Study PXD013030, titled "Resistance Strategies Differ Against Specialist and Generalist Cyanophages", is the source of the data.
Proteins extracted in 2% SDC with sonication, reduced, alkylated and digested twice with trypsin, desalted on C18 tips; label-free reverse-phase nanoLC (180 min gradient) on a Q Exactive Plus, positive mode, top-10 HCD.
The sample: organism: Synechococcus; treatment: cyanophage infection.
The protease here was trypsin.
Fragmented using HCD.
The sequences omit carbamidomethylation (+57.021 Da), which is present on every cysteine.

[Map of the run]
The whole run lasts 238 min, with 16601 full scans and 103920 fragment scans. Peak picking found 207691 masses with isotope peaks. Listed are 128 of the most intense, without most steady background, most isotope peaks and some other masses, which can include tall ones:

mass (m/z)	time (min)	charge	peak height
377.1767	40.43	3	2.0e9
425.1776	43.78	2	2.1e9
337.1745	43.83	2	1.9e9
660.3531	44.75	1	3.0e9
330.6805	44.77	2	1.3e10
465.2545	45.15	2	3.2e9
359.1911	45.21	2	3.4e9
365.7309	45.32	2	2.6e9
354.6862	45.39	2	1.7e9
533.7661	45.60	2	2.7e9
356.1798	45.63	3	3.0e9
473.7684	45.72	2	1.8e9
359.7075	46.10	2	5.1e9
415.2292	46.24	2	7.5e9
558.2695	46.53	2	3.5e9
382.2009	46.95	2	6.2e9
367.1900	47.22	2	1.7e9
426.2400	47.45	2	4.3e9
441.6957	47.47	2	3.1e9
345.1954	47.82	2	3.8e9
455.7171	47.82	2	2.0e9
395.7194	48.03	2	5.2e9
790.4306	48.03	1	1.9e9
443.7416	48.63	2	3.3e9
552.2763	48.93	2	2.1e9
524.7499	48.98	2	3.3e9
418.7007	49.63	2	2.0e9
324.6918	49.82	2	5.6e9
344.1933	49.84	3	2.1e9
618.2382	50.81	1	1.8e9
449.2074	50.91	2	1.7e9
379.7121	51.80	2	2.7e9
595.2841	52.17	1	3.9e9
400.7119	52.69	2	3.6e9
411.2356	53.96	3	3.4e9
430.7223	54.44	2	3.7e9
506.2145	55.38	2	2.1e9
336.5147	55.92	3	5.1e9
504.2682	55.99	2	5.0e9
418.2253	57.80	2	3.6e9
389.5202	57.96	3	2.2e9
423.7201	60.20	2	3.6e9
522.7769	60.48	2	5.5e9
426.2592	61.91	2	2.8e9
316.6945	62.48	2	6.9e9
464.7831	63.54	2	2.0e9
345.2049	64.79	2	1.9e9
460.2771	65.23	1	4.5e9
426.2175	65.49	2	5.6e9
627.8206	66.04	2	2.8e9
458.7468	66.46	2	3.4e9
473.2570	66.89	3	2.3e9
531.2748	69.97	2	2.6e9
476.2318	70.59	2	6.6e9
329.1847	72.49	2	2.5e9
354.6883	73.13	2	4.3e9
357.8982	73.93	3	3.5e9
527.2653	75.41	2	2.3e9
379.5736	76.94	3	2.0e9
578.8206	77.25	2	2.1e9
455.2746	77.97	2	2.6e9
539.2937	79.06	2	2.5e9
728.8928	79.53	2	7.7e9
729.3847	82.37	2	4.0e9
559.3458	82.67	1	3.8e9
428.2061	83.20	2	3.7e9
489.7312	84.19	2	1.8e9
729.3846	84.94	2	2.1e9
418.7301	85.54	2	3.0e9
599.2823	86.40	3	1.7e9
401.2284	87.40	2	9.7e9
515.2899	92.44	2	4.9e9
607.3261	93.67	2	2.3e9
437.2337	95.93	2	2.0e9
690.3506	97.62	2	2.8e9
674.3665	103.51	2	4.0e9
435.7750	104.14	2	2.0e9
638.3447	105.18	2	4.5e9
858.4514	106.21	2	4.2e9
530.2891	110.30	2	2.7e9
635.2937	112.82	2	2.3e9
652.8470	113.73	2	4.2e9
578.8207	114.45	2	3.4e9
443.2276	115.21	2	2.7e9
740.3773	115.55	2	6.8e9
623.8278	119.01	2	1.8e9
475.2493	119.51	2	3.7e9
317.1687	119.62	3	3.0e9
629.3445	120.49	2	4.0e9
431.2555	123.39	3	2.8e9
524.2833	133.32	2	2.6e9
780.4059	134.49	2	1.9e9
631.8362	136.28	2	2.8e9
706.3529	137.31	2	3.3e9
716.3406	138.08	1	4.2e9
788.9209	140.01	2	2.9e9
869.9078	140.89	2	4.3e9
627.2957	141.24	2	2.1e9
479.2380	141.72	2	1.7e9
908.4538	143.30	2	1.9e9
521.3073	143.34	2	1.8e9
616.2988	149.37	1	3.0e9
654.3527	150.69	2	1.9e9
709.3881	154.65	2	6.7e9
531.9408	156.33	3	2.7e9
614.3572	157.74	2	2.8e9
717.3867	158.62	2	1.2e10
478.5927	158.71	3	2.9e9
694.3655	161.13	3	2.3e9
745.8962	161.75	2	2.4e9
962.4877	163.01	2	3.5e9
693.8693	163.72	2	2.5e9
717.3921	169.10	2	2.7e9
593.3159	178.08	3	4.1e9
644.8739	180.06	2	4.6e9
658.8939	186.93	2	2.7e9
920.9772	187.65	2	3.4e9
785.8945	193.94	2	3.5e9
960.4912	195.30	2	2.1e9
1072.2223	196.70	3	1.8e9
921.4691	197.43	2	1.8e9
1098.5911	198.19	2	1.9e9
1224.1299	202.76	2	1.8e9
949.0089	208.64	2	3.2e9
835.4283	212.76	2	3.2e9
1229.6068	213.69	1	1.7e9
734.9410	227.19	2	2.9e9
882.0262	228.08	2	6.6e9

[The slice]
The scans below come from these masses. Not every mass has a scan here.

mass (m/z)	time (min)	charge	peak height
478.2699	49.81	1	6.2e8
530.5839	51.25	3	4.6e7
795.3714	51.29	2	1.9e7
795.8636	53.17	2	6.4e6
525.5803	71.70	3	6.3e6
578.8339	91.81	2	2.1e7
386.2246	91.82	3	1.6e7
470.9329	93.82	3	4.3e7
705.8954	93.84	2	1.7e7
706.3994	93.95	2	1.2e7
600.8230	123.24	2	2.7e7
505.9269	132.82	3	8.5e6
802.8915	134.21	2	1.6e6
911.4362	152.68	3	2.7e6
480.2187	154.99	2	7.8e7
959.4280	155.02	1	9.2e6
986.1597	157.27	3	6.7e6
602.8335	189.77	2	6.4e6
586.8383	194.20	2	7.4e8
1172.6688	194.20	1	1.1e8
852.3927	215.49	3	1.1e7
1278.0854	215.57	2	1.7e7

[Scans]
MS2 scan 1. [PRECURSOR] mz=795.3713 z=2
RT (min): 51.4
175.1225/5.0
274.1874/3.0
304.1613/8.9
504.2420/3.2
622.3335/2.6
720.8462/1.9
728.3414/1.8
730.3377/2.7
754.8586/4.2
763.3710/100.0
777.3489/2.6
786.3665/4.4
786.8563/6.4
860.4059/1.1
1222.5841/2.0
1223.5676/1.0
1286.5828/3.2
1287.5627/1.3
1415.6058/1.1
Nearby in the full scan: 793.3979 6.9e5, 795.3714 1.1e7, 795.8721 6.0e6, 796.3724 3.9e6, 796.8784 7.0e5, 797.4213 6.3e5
Identified fragments: 304.1613 = y2, 504.2420 = y4, 730.3377 = y6, 763.3710 = precursor-CH4SO 2+, 786.3665 = precursor-H2O 2+, 786.8563 = precursor-NH3 2+, 860.4059 = b7, 1222.5841 = b11-CH4SO, 1286.5828 = b11
Rank 1: NLM(+15.99)QNSRPEAEER, probability 90%

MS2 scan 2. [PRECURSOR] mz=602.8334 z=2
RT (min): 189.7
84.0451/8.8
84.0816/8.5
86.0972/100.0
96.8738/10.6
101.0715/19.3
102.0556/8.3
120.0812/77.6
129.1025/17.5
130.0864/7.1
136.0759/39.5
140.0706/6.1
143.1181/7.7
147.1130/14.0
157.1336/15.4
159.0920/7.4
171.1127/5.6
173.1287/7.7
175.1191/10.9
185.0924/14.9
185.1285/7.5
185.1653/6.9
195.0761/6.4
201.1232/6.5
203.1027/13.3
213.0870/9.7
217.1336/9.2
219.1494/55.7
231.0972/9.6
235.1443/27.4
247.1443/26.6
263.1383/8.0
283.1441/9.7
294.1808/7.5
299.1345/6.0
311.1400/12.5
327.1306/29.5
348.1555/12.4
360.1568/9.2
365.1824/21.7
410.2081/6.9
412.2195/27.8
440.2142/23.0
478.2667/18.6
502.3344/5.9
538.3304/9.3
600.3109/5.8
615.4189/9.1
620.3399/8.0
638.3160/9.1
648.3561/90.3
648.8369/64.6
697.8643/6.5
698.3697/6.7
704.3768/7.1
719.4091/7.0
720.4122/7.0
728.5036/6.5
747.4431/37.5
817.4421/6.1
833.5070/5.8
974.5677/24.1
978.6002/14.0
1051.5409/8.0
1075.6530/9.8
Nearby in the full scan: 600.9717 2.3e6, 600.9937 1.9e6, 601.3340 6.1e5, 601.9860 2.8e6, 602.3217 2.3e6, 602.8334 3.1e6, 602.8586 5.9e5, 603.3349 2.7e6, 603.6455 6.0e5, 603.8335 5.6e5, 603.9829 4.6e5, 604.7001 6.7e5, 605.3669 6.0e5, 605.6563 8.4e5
Identified fragments: 84.0451 = immonium E-H2O, 84.0816 = immonium K-NH3, 86.0972 = immonium L/I, 102.0556 = a1, 129.1025 = y1-H2O, 130.0864 = y1-NH3, 147.1130 = y1, 159.0920 = immonium W, 203.1027 = a2, 213.0870 = b2-H2O, 231.0972 = b2, 327.1306 = b4-H2O, 348.1555 = y2-NH3, 365.1824 = y2, 440.2142 = b5-H2O, 478.2667 = y3, 747.4431 = y6, 974.5677 = y9
Rank 1: ETGGLVGLIW(+31.99)K, probability 90%

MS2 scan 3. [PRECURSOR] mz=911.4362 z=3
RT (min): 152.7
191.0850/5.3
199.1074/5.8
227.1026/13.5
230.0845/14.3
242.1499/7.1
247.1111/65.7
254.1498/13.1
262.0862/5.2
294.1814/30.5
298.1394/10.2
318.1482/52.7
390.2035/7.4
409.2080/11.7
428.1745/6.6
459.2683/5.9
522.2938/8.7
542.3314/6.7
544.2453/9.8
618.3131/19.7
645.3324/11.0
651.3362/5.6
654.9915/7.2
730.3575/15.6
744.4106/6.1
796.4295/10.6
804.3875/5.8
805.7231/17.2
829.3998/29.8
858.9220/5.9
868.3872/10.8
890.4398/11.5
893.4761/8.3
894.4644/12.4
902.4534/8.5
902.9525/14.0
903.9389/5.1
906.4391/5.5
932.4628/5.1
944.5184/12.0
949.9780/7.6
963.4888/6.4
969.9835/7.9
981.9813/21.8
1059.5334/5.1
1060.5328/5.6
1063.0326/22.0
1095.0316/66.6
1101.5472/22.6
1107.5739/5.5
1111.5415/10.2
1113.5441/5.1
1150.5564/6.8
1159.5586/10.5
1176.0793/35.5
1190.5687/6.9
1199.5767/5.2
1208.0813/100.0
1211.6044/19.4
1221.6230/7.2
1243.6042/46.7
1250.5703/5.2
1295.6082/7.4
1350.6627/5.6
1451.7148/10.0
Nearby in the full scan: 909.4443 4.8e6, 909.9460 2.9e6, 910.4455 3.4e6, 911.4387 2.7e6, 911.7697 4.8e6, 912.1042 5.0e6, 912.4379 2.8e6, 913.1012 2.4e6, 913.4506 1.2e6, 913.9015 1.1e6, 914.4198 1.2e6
Identified fragments: 199.1074 = PE-CO internal, 227.1026 = PE internal, 247.1111 = b2, 254.1498 = b3-CH4SO, 298.1394 = APE internal, 318.1482 = b3, 390.2035 = y7 2+, 544.2453 = b5, 805.7231 = y21 3+, 829.3998 = y22 3+, 949.9780 = y17-CH4SO 2+, 963.4888 = y9, 981.9813 = y17 2+, 1063.0326 = y19-CH4SO 2+, 1095.0316 = y19 2+, 1150.5564 = y20-H2O 2+, 1159.5586 = y20 2+, 1176.0793 = y21-CH4SO 2+, 1199.5767 = y21-NH3 2+, 1208.0813 = y21 2+, 1211.6044 = y22-CH4SO 2+, 1243.6042 = y22 2+
Rank 1: VM(+15.99)APEPEPM(+15.99)VELEREPSALEAYGR, probability 90%

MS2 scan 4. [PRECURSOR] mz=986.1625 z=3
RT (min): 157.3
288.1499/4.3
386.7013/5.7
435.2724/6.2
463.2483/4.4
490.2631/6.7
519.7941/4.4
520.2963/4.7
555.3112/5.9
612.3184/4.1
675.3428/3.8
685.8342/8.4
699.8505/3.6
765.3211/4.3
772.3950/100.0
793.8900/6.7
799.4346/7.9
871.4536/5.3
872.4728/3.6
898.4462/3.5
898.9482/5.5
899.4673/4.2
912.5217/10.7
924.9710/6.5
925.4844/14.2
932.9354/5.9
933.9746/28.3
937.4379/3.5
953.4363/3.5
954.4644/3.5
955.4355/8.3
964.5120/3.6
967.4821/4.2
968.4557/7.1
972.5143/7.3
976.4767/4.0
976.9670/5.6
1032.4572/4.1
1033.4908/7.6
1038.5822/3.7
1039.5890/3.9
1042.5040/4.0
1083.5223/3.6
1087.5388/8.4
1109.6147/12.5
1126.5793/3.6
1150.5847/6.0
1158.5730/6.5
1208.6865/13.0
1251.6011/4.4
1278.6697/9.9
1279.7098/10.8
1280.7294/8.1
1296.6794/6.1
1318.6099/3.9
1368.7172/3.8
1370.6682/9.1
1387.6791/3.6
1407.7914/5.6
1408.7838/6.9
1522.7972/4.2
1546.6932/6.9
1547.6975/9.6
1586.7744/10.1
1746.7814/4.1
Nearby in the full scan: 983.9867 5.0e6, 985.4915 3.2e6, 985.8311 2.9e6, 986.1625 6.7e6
Identified fragments: 288.1499 = b2, 386.7013 = y7 2+, 463.2483 = b9 2+, 490.2631 = y4, 519.7941 = b10 2+, 520.2963 = b10 2+ isotope, 555.3112 = b11 2+, 612.3184 = b6, 675.3428 = y6, 772.3950 = y7, 871.4536 = y8, 898.4462 = b18 2+, 898.9482 = b18 2+ isotope, 924.9710 = b19-H2O 2+, 925.4844 = b9, 933.9746 = b19 2+, 972.5143 = y9, 1033.4908 = b21-NH3 2+, 1038.5822 = b10, 1039.5890 = b10 isotope, 1087.5388 = y10, 1109.6147 = b11, 1158.5730 = y11, 1208.6865 = b12, 1279.7098 = b13, 1318.6099 = y12, 1407.7914 = b14, 1408.7838 = b14 isotope, 1546.6932 = y15, 1547.6975 = y15 isotope
Rank 1: MRPGAVVVDLAVAQGGNCADTVPGQTVDR at M+3, probability 90% / MRPGAVVVDLAVAQ(+0.98)GGNCADTVPGQTVDR at M+2, probability 5%
The extra dalton could be deamidation or an isotope peak.

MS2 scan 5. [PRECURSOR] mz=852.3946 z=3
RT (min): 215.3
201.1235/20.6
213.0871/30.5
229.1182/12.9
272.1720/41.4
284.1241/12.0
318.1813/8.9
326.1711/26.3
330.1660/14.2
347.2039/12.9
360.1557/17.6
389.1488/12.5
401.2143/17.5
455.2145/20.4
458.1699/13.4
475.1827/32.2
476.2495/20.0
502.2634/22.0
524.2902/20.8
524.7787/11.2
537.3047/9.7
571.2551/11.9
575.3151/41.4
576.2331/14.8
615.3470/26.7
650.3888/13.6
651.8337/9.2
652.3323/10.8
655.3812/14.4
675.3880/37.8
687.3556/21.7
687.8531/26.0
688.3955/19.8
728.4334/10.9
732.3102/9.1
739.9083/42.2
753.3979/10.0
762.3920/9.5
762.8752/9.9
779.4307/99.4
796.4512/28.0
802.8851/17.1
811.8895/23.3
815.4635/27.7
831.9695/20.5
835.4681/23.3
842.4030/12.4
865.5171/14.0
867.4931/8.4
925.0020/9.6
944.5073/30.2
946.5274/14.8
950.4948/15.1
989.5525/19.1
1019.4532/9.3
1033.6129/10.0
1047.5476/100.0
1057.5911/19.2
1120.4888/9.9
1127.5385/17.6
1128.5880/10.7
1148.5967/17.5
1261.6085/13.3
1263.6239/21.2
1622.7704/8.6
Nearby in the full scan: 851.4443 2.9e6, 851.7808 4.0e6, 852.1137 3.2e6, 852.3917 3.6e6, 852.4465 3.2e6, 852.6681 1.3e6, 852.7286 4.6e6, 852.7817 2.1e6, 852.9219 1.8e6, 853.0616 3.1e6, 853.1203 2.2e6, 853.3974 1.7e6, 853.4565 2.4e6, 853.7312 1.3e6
Identified fragments: 201.1235 = a2, 229.1182 = b2, 284.1241 = GEP internal, 347.2039 = y3, 360.1557 = PDF internal, 389.1488 = b3, 458.1699 = b4-H2O, 475.1827 = PDFD internal, 476.2495 = y4, 571.2551 = b5-H2O, 575.3151 = y5, 576.2331 = PDFDT internal, 688.3955 = y6, 802.8851 = y14-H2O 2+, 811.8895 = y14 2+, 835.4681 = y7, 950.4948 = y8, 1047.5476 = y9, 1148.5967 = y10, 1263.6239 = y11, 1622.7704 = y14
Rank 1: DICSLSAGEPDFDTPDFIVEATR, probability 99%

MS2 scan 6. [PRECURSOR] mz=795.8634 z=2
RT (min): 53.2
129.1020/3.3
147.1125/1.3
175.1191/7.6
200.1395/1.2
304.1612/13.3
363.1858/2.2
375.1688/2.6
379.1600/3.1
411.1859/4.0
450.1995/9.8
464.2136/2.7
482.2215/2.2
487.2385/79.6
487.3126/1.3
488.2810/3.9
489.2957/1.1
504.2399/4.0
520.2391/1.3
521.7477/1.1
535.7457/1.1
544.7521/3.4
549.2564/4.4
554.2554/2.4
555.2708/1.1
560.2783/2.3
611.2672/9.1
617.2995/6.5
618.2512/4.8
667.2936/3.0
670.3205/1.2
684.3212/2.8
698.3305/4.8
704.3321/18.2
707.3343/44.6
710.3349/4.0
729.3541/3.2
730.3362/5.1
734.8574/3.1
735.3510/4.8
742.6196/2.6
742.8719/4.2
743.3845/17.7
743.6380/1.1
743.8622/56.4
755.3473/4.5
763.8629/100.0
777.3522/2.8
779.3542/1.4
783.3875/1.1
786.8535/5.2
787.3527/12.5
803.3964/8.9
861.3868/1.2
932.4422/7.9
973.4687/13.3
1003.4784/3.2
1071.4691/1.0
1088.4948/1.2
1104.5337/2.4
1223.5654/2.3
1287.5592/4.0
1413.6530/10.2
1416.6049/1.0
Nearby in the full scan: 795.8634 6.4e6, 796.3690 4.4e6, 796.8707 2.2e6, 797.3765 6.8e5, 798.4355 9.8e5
Compared with scan 1, this peptide measures about 0.98 Da heavier. Shared peaks include that scan's y2, y4 and y6. Moved by the same mass: scan 1's b7 to 861.3868, b11 to 1287.5592.
Identified fragments: 175.1191 = y1, 200.1395 = a2, 304.1612 = y2, 375.1688 = b3, 487.2385 = y8 2+, 504.2399 = y4, 535.7457 = y9-H2O 2+, 544.7521 = y9 2+, 554.2554 = b5-CH4SO, 618.2512 = b5, 730.3362 = y6, 763.8629 = precursor-CH4SO 2+, 786.8535 = precursor-H2O 2+, 787.3527 = precursor-NH3 2+, 861.3868 = b7, 973.4687 = y8, 1071.4691 = y9-NH3, 1088.4948 = y9, 1223.5654 = b11-CH4SO, 1287.5592 = b11, 1416.6049 = b12
Rank 1: NLM(+15.99)QN(+0.98)SRPEAEER, probability 99%

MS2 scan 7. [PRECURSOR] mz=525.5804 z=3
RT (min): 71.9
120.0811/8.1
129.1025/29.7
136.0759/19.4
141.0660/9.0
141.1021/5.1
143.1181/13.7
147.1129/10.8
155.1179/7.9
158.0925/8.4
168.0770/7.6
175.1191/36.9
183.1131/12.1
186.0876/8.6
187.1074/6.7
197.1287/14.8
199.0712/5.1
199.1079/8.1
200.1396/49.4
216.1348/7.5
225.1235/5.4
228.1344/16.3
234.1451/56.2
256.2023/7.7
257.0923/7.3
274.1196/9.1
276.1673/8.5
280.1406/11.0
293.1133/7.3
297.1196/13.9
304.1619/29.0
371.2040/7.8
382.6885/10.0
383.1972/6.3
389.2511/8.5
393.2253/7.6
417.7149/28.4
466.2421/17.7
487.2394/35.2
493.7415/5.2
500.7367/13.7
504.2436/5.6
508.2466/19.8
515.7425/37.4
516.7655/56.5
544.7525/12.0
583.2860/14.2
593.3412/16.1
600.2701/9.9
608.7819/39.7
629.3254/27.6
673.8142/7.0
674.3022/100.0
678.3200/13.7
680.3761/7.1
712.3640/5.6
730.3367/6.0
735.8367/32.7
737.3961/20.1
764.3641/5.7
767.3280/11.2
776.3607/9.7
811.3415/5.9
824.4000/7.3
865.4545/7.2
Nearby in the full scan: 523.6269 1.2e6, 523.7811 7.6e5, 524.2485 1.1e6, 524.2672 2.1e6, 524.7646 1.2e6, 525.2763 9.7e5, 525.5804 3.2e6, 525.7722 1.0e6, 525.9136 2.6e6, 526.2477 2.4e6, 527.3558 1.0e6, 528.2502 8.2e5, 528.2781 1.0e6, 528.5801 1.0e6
Compared with scan 6, this peptide measures about 15.99 Da lighter. Recurring here: scan 6's y1, y2, y4, y6 and y9 2+.
Identified fragments: 158.0925 = y1-NH3, 175.1191 = y1, 200.1396 = a2, 228.1344 = b2, 304.1619 = y2, 504.2436 = y4, 544.7525 = y9 2+, 600.2701 = y10-NH3 2+, 608.7819 = y10 2+, 674.3022 = y11 2+, 730.3367 = y6
Rank 1: NLMQN(+0.98)SRPEAEER, probability 70% / NLMQ(+0.98)NSRPEAEER, probability 25%
The peaks do not settle the modification site.

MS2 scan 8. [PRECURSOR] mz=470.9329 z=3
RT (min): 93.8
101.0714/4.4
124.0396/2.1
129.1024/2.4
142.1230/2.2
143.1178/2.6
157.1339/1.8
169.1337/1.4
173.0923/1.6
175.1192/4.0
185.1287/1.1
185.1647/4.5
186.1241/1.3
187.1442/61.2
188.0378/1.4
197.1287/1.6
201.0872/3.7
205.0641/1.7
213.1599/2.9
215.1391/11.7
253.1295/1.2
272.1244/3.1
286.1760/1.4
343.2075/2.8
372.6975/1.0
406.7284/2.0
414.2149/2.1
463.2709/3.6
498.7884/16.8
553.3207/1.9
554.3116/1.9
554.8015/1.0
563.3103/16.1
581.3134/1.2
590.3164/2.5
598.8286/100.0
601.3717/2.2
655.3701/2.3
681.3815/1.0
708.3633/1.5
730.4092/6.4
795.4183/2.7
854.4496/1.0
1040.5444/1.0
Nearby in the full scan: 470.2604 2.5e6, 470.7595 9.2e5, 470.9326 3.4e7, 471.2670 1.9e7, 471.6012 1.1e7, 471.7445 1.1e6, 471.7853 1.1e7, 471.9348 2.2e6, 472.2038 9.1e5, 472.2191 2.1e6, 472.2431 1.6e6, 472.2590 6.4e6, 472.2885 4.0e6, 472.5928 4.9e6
Identified fragments: 101.0714 = immonium Q, 157.1339 = IA-CO internal, 173.0923 = AE-CO internal, 175.1192 = y1, 185.1287 = IA internal, 187.1442 = a2, 197.1287 = b2-H2O, 201.0872 = AE internal, 215.1391 = b2, 272.1244 = AEA internal, 286.1760 = b3, 343.2075 = y3, 406.7284 = y7 2+, 463.2709 = y8 2+, 498.7884 = y9 2+, 553.3207 = y5-NH3, 554.8015 = y10-NH3 2+, 563.3103 = y10 2+, 590.3164 = y11-NH3 2+, 598.8286 = y11 2+, 655.3701 = y12 2+, 681.3815 = y6-NH3, 795.4183 = y7-NH3
Rank 1: TIAEAINQARPAR, probability 99%

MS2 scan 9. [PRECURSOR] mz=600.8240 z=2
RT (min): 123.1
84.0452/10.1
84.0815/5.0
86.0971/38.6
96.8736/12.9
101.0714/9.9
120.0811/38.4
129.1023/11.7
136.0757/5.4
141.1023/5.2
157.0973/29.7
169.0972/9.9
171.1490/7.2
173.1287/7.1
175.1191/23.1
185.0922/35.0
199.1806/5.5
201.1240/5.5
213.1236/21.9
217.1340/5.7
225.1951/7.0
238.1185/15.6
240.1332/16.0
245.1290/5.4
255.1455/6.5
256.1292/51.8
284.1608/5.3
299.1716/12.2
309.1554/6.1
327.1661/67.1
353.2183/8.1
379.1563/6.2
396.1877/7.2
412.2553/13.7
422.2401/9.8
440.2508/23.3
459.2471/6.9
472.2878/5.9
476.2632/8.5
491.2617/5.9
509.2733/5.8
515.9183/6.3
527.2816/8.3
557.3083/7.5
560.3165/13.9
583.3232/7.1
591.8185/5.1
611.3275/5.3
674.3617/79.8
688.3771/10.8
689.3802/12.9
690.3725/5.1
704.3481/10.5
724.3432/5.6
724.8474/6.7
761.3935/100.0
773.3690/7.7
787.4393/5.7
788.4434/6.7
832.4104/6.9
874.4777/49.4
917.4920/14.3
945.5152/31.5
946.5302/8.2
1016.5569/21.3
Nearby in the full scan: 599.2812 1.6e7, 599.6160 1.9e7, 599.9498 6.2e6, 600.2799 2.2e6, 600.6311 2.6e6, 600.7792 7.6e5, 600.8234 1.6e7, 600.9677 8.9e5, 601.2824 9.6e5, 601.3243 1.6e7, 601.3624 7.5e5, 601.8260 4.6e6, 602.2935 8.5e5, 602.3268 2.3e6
Identified fragments: 86.0971 = immonium L/I, 120.0811 = immonium F, 141.1023 = PA-CO internal, 157.0973 = a2, 169.0972 = PA internal, 173.1287 = LS-CO internal, 175.1191 = y1, 185.0922 = b2, 201.1240 = LS internal, 217.1340 = PF-CO internal, 238.1185 = b3-H2O, 240.1332 = PAA internal, 245.1290 = PF internal, 256.1292 = b3, 299.1716 = a4, 309.1554 = b4-H2O, 327.1661 = b4, 353.2183 = PAAL internal, 412.2553 = a5, 422.2401 = b5-H2O, 440.2508 = b5, 476.2632 = y4, 509.2733 = b6-H2O, 527.2816 = b6, 557.3083 = y11 2+, 591.8185 = precursor-H2O 2+, 674.3617 = y6, 761.3935 = y7, 874.4777 = y8, 945.5152 = y9, 1016.5569 = y10
Rank 1: SPAALSPTPFGR, probability 99%

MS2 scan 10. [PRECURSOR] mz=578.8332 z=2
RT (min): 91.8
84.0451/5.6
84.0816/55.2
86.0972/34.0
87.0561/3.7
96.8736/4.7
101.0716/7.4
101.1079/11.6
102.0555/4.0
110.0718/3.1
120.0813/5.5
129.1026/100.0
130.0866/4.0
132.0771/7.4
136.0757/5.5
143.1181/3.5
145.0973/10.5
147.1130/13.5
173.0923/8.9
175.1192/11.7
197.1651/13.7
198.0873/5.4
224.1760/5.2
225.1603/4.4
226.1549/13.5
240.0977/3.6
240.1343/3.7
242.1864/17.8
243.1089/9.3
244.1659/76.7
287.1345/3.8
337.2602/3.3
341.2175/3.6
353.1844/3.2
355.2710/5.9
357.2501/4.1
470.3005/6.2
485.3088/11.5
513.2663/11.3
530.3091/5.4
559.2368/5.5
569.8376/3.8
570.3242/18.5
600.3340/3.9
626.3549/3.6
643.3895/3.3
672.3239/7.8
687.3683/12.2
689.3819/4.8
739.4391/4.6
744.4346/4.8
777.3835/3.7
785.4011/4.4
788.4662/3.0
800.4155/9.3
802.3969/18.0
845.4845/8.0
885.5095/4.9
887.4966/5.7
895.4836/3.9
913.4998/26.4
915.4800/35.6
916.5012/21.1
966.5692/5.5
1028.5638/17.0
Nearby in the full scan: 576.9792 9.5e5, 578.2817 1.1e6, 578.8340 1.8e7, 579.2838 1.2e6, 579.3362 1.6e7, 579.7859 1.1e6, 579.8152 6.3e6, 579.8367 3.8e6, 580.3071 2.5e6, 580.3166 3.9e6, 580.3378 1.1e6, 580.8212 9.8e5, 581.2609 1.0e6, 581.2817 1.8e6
Identified fragments: 84.0816 = immonium K-NH3, 86.0972 = immonium L/I, 101.1079 = a1, 129.1026 = y1-H2O, 130.0866 = y1-NH3, 147.1130 = y1, 224.1760 = b2-H2O, 225.1603 = b2-NH3, 226.1549 = y2-H2O, 242.1864 = b2, 244.1659 = y2, 337.2602 = b3-H2O, 355.2710 = b3, 357.2501 = y3, 470.3005 = b4, 485.3088 = y5, 570.3242 = precursor-NH3 2+, 600.3340 = y6, 687.3683 = y7, 800.4155 = b8, 802.3969 = y8, 885.5095 = a9, 895.4836 = b9-H2O, 913.4998 = b9, 915.4800 = y9, 1028.5638 = y10
Rank 1: KLLDSN(+0.98)GALPK, probability 99%

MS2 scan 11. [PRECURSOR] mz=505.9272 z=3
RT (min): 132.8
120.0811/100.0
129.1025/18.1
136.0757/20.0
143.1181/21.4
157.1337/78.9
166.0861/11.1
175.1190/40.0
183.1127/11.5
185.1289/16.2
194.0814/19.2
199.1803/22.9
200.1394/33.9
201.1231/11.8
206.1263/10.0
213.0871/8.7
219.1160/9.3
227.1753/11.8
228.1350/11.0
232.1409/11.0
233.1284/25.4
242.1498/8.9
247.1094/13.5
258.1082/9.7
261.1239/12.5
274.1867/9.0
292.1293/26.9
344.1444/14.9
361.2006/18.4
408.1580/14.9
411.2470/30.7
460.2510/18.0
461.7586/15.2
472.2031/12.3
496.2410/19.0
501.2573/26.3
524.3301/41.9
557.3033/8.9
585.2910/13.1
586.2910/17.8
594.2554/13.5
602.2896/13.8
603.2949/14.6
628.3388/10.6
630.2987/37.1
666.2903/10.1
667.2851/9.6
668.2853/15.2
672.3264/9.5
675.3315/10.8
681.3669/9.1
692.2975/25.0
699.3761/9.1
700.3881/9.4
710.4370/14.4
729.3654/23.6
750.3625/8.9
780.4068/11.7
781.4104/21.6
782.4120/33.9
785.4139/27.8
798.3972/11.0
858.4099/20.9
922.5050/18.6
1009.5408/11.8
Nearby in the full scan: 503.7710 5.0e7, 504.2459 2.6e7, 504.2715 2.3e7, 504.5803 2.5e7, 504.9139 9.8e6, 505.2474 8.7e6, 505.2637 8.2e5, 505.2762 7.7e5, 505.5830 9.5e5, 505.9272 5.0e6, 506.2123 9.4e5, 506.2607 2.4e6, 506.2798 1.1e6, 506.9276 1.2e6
Identified fragments: 136.0757 = immonium Y, 175.1190 = y1, 206.1263 = y3 2+, 233.1284 = a2, 261.1239 = b2, 274.1867 = y2, 408.1580 = b3, 411.2470 = y3, 461.7586 = y8 2+, 524.3301 = y4, 594.2554 = b5, 710.4370 = y6, 922.5050 = y8, 1009.5408 = y9
Rank 1: PYM(+15.99)VSPDSVLHVR, probability 99%

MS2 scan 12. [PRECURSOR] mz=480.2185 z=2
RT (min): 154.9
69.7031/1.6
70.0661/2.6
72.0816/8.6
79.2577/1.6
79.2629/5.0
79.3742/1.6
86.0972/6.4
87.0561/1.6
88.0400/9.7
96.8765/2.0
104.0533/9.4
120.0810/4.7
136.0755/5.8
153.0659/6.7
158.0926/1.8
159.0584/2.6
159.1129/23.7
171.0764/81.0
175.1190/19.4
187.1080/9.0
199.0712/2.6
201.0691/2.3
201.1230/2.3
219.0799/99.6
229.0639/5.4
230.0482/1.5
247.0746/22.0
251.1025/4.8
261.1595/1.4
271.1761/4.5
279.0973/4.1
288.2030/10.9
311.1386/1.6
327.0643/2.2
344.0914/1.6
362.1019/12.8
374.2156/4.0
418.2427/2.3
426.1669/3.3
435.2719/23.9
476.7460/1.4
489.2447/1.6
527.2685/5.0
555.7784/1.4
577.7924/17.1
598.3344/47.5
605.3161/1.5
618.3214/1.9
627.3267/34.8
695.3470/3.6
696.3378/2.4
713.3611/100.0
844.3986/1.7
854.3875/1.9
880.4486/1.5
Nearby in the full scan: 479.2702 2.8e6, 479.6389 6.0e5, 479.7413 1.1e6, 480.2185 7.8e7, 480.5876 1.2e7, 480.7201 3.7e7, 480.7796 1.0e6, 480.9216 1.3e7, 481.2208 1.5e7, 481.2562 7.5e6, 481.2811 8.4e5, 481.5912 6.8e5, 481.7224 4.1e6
Identified fragments: 86.0972 = immonium L/I, 88.0400 = a1, 104.0533 = immonium M, 120.0810 = immonium F, 136.0755 = immonium Y, 158.0926 = y1-NH3, 175.1190 = y1, 219.0799 = a2, 229.0639 = b2-H2O, 247.0746 = b2, 251.1025 = DY-CO internal, 261.1595 = FL internal, 271.1761 = y2-NH3, 279.0973 = DY internal, 288.2030 = y2, 311.1386 = YF internal, 344.0914 = b3-H2O, 362.1019 = b3, 418.2427 = y3-NH3, 426.1669 = DYF internal, 435.2719 = y3, 598.3344 = y4, 695.3470 = y5-H2O, 696.3378 = y5-NH3, 713.3611 = y5, 844.3986 = y6
Rank 1: DMDYFLR, probability 99%

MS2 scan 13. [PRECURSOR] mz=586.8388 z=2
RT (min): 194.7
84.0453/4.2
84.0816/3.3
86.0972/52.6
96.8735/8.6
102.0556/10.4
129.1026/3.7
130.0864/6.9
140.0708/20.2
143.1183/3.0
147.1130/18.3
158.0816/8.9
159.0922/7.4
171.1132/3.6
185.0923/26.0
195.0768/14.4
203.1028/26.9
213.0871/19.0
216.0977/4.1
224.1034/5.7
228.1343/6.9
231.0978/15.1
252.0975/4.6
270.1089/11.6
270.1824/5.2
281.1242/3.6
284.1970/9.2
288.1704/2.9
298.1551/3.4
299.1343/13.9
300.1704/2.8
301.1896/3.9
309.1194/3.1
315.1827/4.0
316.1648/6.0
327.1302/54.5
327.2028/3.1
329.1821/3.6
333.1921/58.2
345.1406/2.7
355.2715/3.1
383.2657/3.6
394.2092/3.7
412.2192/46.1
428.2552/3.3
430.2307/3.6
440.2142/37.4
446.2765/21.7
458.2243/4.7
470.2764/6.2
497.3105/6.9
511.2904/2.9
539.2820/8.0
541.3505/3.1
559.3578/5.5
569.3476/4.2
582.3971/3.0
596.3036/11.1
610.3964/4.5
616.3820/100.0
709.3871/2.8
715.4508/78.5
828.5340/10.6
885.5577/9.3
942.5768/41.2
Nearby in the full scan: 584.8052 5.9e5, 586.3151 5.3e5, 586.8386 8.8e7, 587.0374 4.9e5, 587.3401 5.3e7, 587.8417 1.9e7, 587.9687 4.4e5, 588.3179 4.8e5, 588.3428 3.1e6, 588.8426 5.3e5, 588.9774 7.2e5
Against scan 2, the neutral mass is about 31.99 Da lighter. Recurring here: that scan's b2 and y1. Moved by the same mass: scan 2's y2 to 333.1921, y3 to 446.2765, y6 to 715.4508, y9 to 942.5768.
Identified fragments: 84.0453 = immonium E-H2O, 84.0816 = immonium K-NH3, 86.0972 = immonium L/I, 102.0556 = a1, 129.1026 = y1-H2O, 130.0864 = y1-NH3, 143.1183 = GL-CO internal, 147.1130 = y1, 159.0922 = immonium W, 171.1132 = GL internal, 203.1028 = a2, 213.0871 = b2-H2O, 216.0977 = TGG internal, 228.1343 = GGL internal, 231.0978 = b2, 270.1089 = b3-H2O, 270.1824 = GLV internal, 284.1970 = GLI internal, 300.1704 = IW internal, 315.1827 = y2-H2O, 316.1648 = y2-NH3, 327.1302 = b4-H2O, 327.2028 = GGLV internal, 329.1821 = TGGL internal, 333.1921 = y2, 345.1406 = b4, 383.2657 = LVGL internal, 430.2307 = a5, 440.2142 = b5-H2O, 446.2765 = y3, 458.2243 = b5, 470.2764 = GLIW internal, 539.2820 = b6-H2O, 541.3505 = y4-H2O, 559.3578 = y4, 596.3036 = b7-H2O, 616.3820 = y5, 709.3871 = b8-H2O, 715.4508 = y6, 828.5340 = y7, 885.5577 = y8, 942.5768 = y9
Rank 1: ETGGLVGLIWK, probability 99%

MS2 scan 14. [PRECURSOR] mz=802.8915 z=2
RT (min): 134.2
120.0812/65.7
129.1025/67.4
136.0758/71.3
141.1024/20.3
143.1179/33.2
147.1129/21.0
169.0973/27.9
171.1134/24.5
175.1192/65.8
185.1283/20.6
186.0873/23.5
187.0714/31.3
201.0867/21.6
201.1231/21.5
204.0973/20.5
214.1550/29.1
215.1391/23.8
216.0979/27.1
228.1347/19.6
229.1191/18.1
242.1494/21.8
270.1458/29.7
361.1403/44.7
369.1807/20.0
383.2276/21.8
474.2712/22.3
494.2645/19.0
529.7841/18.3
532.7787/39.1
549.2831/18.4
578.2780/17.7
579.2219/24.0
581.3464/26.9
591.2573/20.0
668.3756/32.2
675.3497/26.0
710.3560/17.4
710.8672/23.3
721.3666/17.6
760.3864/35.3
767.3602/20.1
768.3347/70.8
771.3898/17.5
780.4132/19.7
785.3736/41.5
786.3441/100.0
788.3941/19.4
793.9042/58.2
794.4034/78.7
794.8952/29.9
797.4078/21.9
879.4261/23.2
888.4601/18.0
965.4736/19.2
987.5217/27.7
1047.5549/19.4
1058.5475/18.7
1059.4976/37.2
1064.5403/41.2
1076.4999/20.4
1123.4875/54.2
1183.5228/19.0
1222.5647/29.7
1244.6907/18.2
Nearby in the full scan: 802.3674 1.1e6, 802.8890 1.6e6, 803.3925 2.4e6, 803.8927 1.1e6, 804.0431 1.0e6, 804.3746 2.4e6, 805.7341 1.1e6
Identified fragments: 141.1024 = a2, 169.0973 = b2, 175.1192 = y1, 242.1494 = a3, 270.1458 = b3, 383.2276 = b4, 578.2780 = y4, 767.3602 = y13 2+, 797.4078 = b8, 879.4261 = y7, 1059.4976 = y9-CH4SO, 1123.4875 = y9, 1222.5647 = y10
Rank 1: APTLVDEAMVQQM(+15.99)R, probability 75% / APTLVDEAM(+15.99)VQQMR, probability 25%
The peaks do not settle the modification site.

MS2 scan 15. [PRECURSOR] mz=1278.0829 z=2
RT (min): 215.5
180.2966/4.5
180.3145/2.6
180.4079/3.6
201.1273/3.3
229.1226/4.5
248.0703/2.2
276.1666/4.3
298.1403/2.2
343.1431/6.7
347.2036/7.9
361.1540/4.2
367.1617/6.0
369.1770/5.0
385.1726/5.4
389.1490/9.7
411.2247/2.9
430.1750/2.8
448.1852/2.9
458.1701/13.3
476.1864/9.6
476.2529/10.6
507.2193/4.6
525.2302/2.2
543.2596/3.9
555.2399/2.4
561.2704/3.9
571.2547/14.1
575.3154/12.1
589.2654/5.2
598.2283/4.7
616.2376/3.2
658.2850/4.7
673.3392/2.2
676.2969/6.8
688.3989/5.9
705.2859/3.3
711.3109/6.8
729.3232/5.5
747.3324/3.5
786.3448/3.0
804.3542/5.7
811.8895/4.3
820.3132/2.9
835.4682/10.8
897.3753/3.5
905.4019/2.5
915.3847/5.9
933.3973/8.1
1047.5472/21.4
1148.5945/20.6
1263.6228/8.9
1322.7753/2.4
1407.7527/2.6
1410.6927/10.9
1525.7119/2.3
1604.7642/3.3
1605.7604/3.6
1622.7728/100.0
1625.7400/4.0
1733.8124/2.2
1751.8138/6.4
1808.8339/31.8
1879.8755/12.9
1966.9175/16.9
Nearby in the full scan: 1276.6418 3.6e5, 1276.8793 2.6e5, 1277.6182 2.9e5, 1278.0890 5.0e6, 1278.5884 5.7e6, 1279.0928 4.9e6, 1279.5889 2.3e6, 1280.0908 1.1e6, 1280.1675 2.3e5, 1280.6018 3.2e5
The same neutral mass as scan 5, in a different charge state and at about the same time. Recurring here: that scan's y5, y6, y7, y9, y10, y11, y14 and y14 2+.
Identified fragments: 248.0703 = CS internal, 276.1666 = y2, 347.2036 = y3, 361.1540 = a3, 389.1490 = b3, 448.1852 = a4, 458.1701 = b4-H2O, 476.1864 = b4, 561.2704 = a5, 571.2547 = b5-H2O, 575.3154 = y5, 589.2654 = b5, 658.2850 = b6-H2O, 676.2969 = b6, 688.3989 = y6, 729.3232 = b7-H2O, 747.3324 = b7, 786.3448 = b8-H2O, 804.3542 = b8, 811.8895 = y14 2+, 835.4682 = y7, 905.4019 = a9, 915.3847 = b9-H2O, 933.3973 = b9, 1047.5472 = y9, 1148.5945 = y10, 1263.6228 = y11, 1410.6927 = y12, 1525.7119 = y13, 1604.7642 = y14-H2O, 1605.7604 = y14-H2O isotope, 1622.7728 = y14, 1733.8124 = y15-H2O, 1751.8138 = y15, 1808.8339 = y16, 1879.8755 = y17, 1966.9175 = y18
Rank 1: DICSLSAGEPDFDTPDFIVEATR, probability 99%

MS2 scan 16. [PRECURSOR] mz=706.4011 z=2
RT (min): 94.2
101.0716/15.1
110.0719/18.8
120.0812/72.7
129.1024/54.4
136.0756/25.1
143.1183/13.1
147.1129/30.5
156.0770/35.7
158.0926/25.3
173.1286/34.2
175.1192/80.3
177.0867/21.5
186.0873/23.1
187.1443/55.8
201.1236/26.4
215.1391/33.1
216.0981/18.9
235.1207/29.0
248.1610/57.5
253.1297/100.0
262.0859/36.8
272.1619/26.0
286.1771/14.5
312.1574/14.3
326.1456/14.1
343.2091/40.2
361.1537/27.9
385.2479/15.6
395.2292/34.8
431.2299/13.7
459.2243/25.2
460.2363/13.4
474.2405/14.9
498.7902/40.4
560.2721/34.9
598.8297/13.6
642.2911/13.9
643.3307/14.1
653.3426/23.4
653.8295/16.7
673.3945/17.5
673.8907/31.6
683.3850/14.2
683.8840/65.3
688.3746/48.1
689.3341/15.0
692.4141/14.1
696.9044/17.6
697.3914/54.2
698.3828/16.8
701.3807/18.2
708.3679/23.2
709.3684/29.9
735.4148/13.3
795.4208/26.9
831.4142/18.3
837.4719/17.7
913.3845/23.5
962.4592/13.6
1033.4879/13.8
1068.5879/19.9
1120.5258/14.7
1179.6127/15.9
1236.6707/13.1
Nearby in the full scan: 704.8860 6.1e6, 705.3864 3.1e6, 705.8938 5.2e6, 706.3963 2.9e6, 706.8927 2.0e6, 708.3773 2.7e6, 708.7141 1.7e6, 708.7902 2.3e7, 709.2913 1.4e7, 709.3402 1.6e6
Identified fragments: 101.0716 = immonium Q, 158.0926 = y1-NH3, 175.1192 = y1, 187.1443 = a2, 215.1391 = b2, 286.1771 = b3, 343.2091 = y3, 498.7902 = y9 2+, 598.8297 = y11 2+, 795.4208 = y7-NH3, 1068.5879 = b10, 1236.6707 = b12
Rank 1: TIAEAINQARPAR at M+1, probability 55%

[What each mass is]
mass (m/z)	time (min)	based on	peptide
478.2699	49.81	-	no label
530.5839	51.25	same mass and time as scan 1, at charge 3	NLM(+15.99)QNSRPEAEER
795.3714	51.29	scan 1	NLM(+15.99)QNSRPEAEER
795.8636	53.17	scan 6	NLM(+15.99)QN(+0.98)SRPEAEER
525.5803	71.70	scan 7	NLMQN(+0.98)SRPEAEER (site uncertain)
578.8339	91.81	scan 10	KLLDSN(+0.98)GALPK
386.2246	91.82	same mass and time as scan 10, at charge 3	KLLDSN(+0.98)GALPK
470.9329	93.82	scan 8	TIAEAINQARPAR
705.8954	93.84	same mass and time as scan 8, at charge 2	TIAEAINQARPAR
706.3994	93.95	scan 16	TIAEAINQARPAR at M+1 (uncertain)
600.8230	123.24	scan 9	SPAALSPTPFGR
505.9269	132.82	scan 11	PYM(+15.99)VSPDSVLHVR
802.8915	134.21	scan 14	APTLVDEAMVQQM(+15.99)R (site uncertain)
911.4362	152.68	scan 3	VM(+15.99)APEPEPM(+15.99)VELEREPSALEAYGR
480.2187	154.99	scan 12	DMDYFLR
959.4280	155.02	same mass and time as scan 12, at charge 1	DMDYFLR
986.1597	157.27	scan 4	MRPGAVVVDLAVAQGGNCADTVPGQTVDR at M+3
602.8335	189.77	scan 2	ETGGLVGLIW(+31.99)K
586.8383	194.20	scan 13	ETGGLVGLIWK
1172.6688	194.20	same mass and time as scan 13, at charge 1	ETGGLVGLIWK
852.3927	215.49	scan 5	DICSLSAGEPDFDTPDFIVEATR
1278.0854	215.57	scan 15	DICSLSAGEPDFDTPDFIVEATR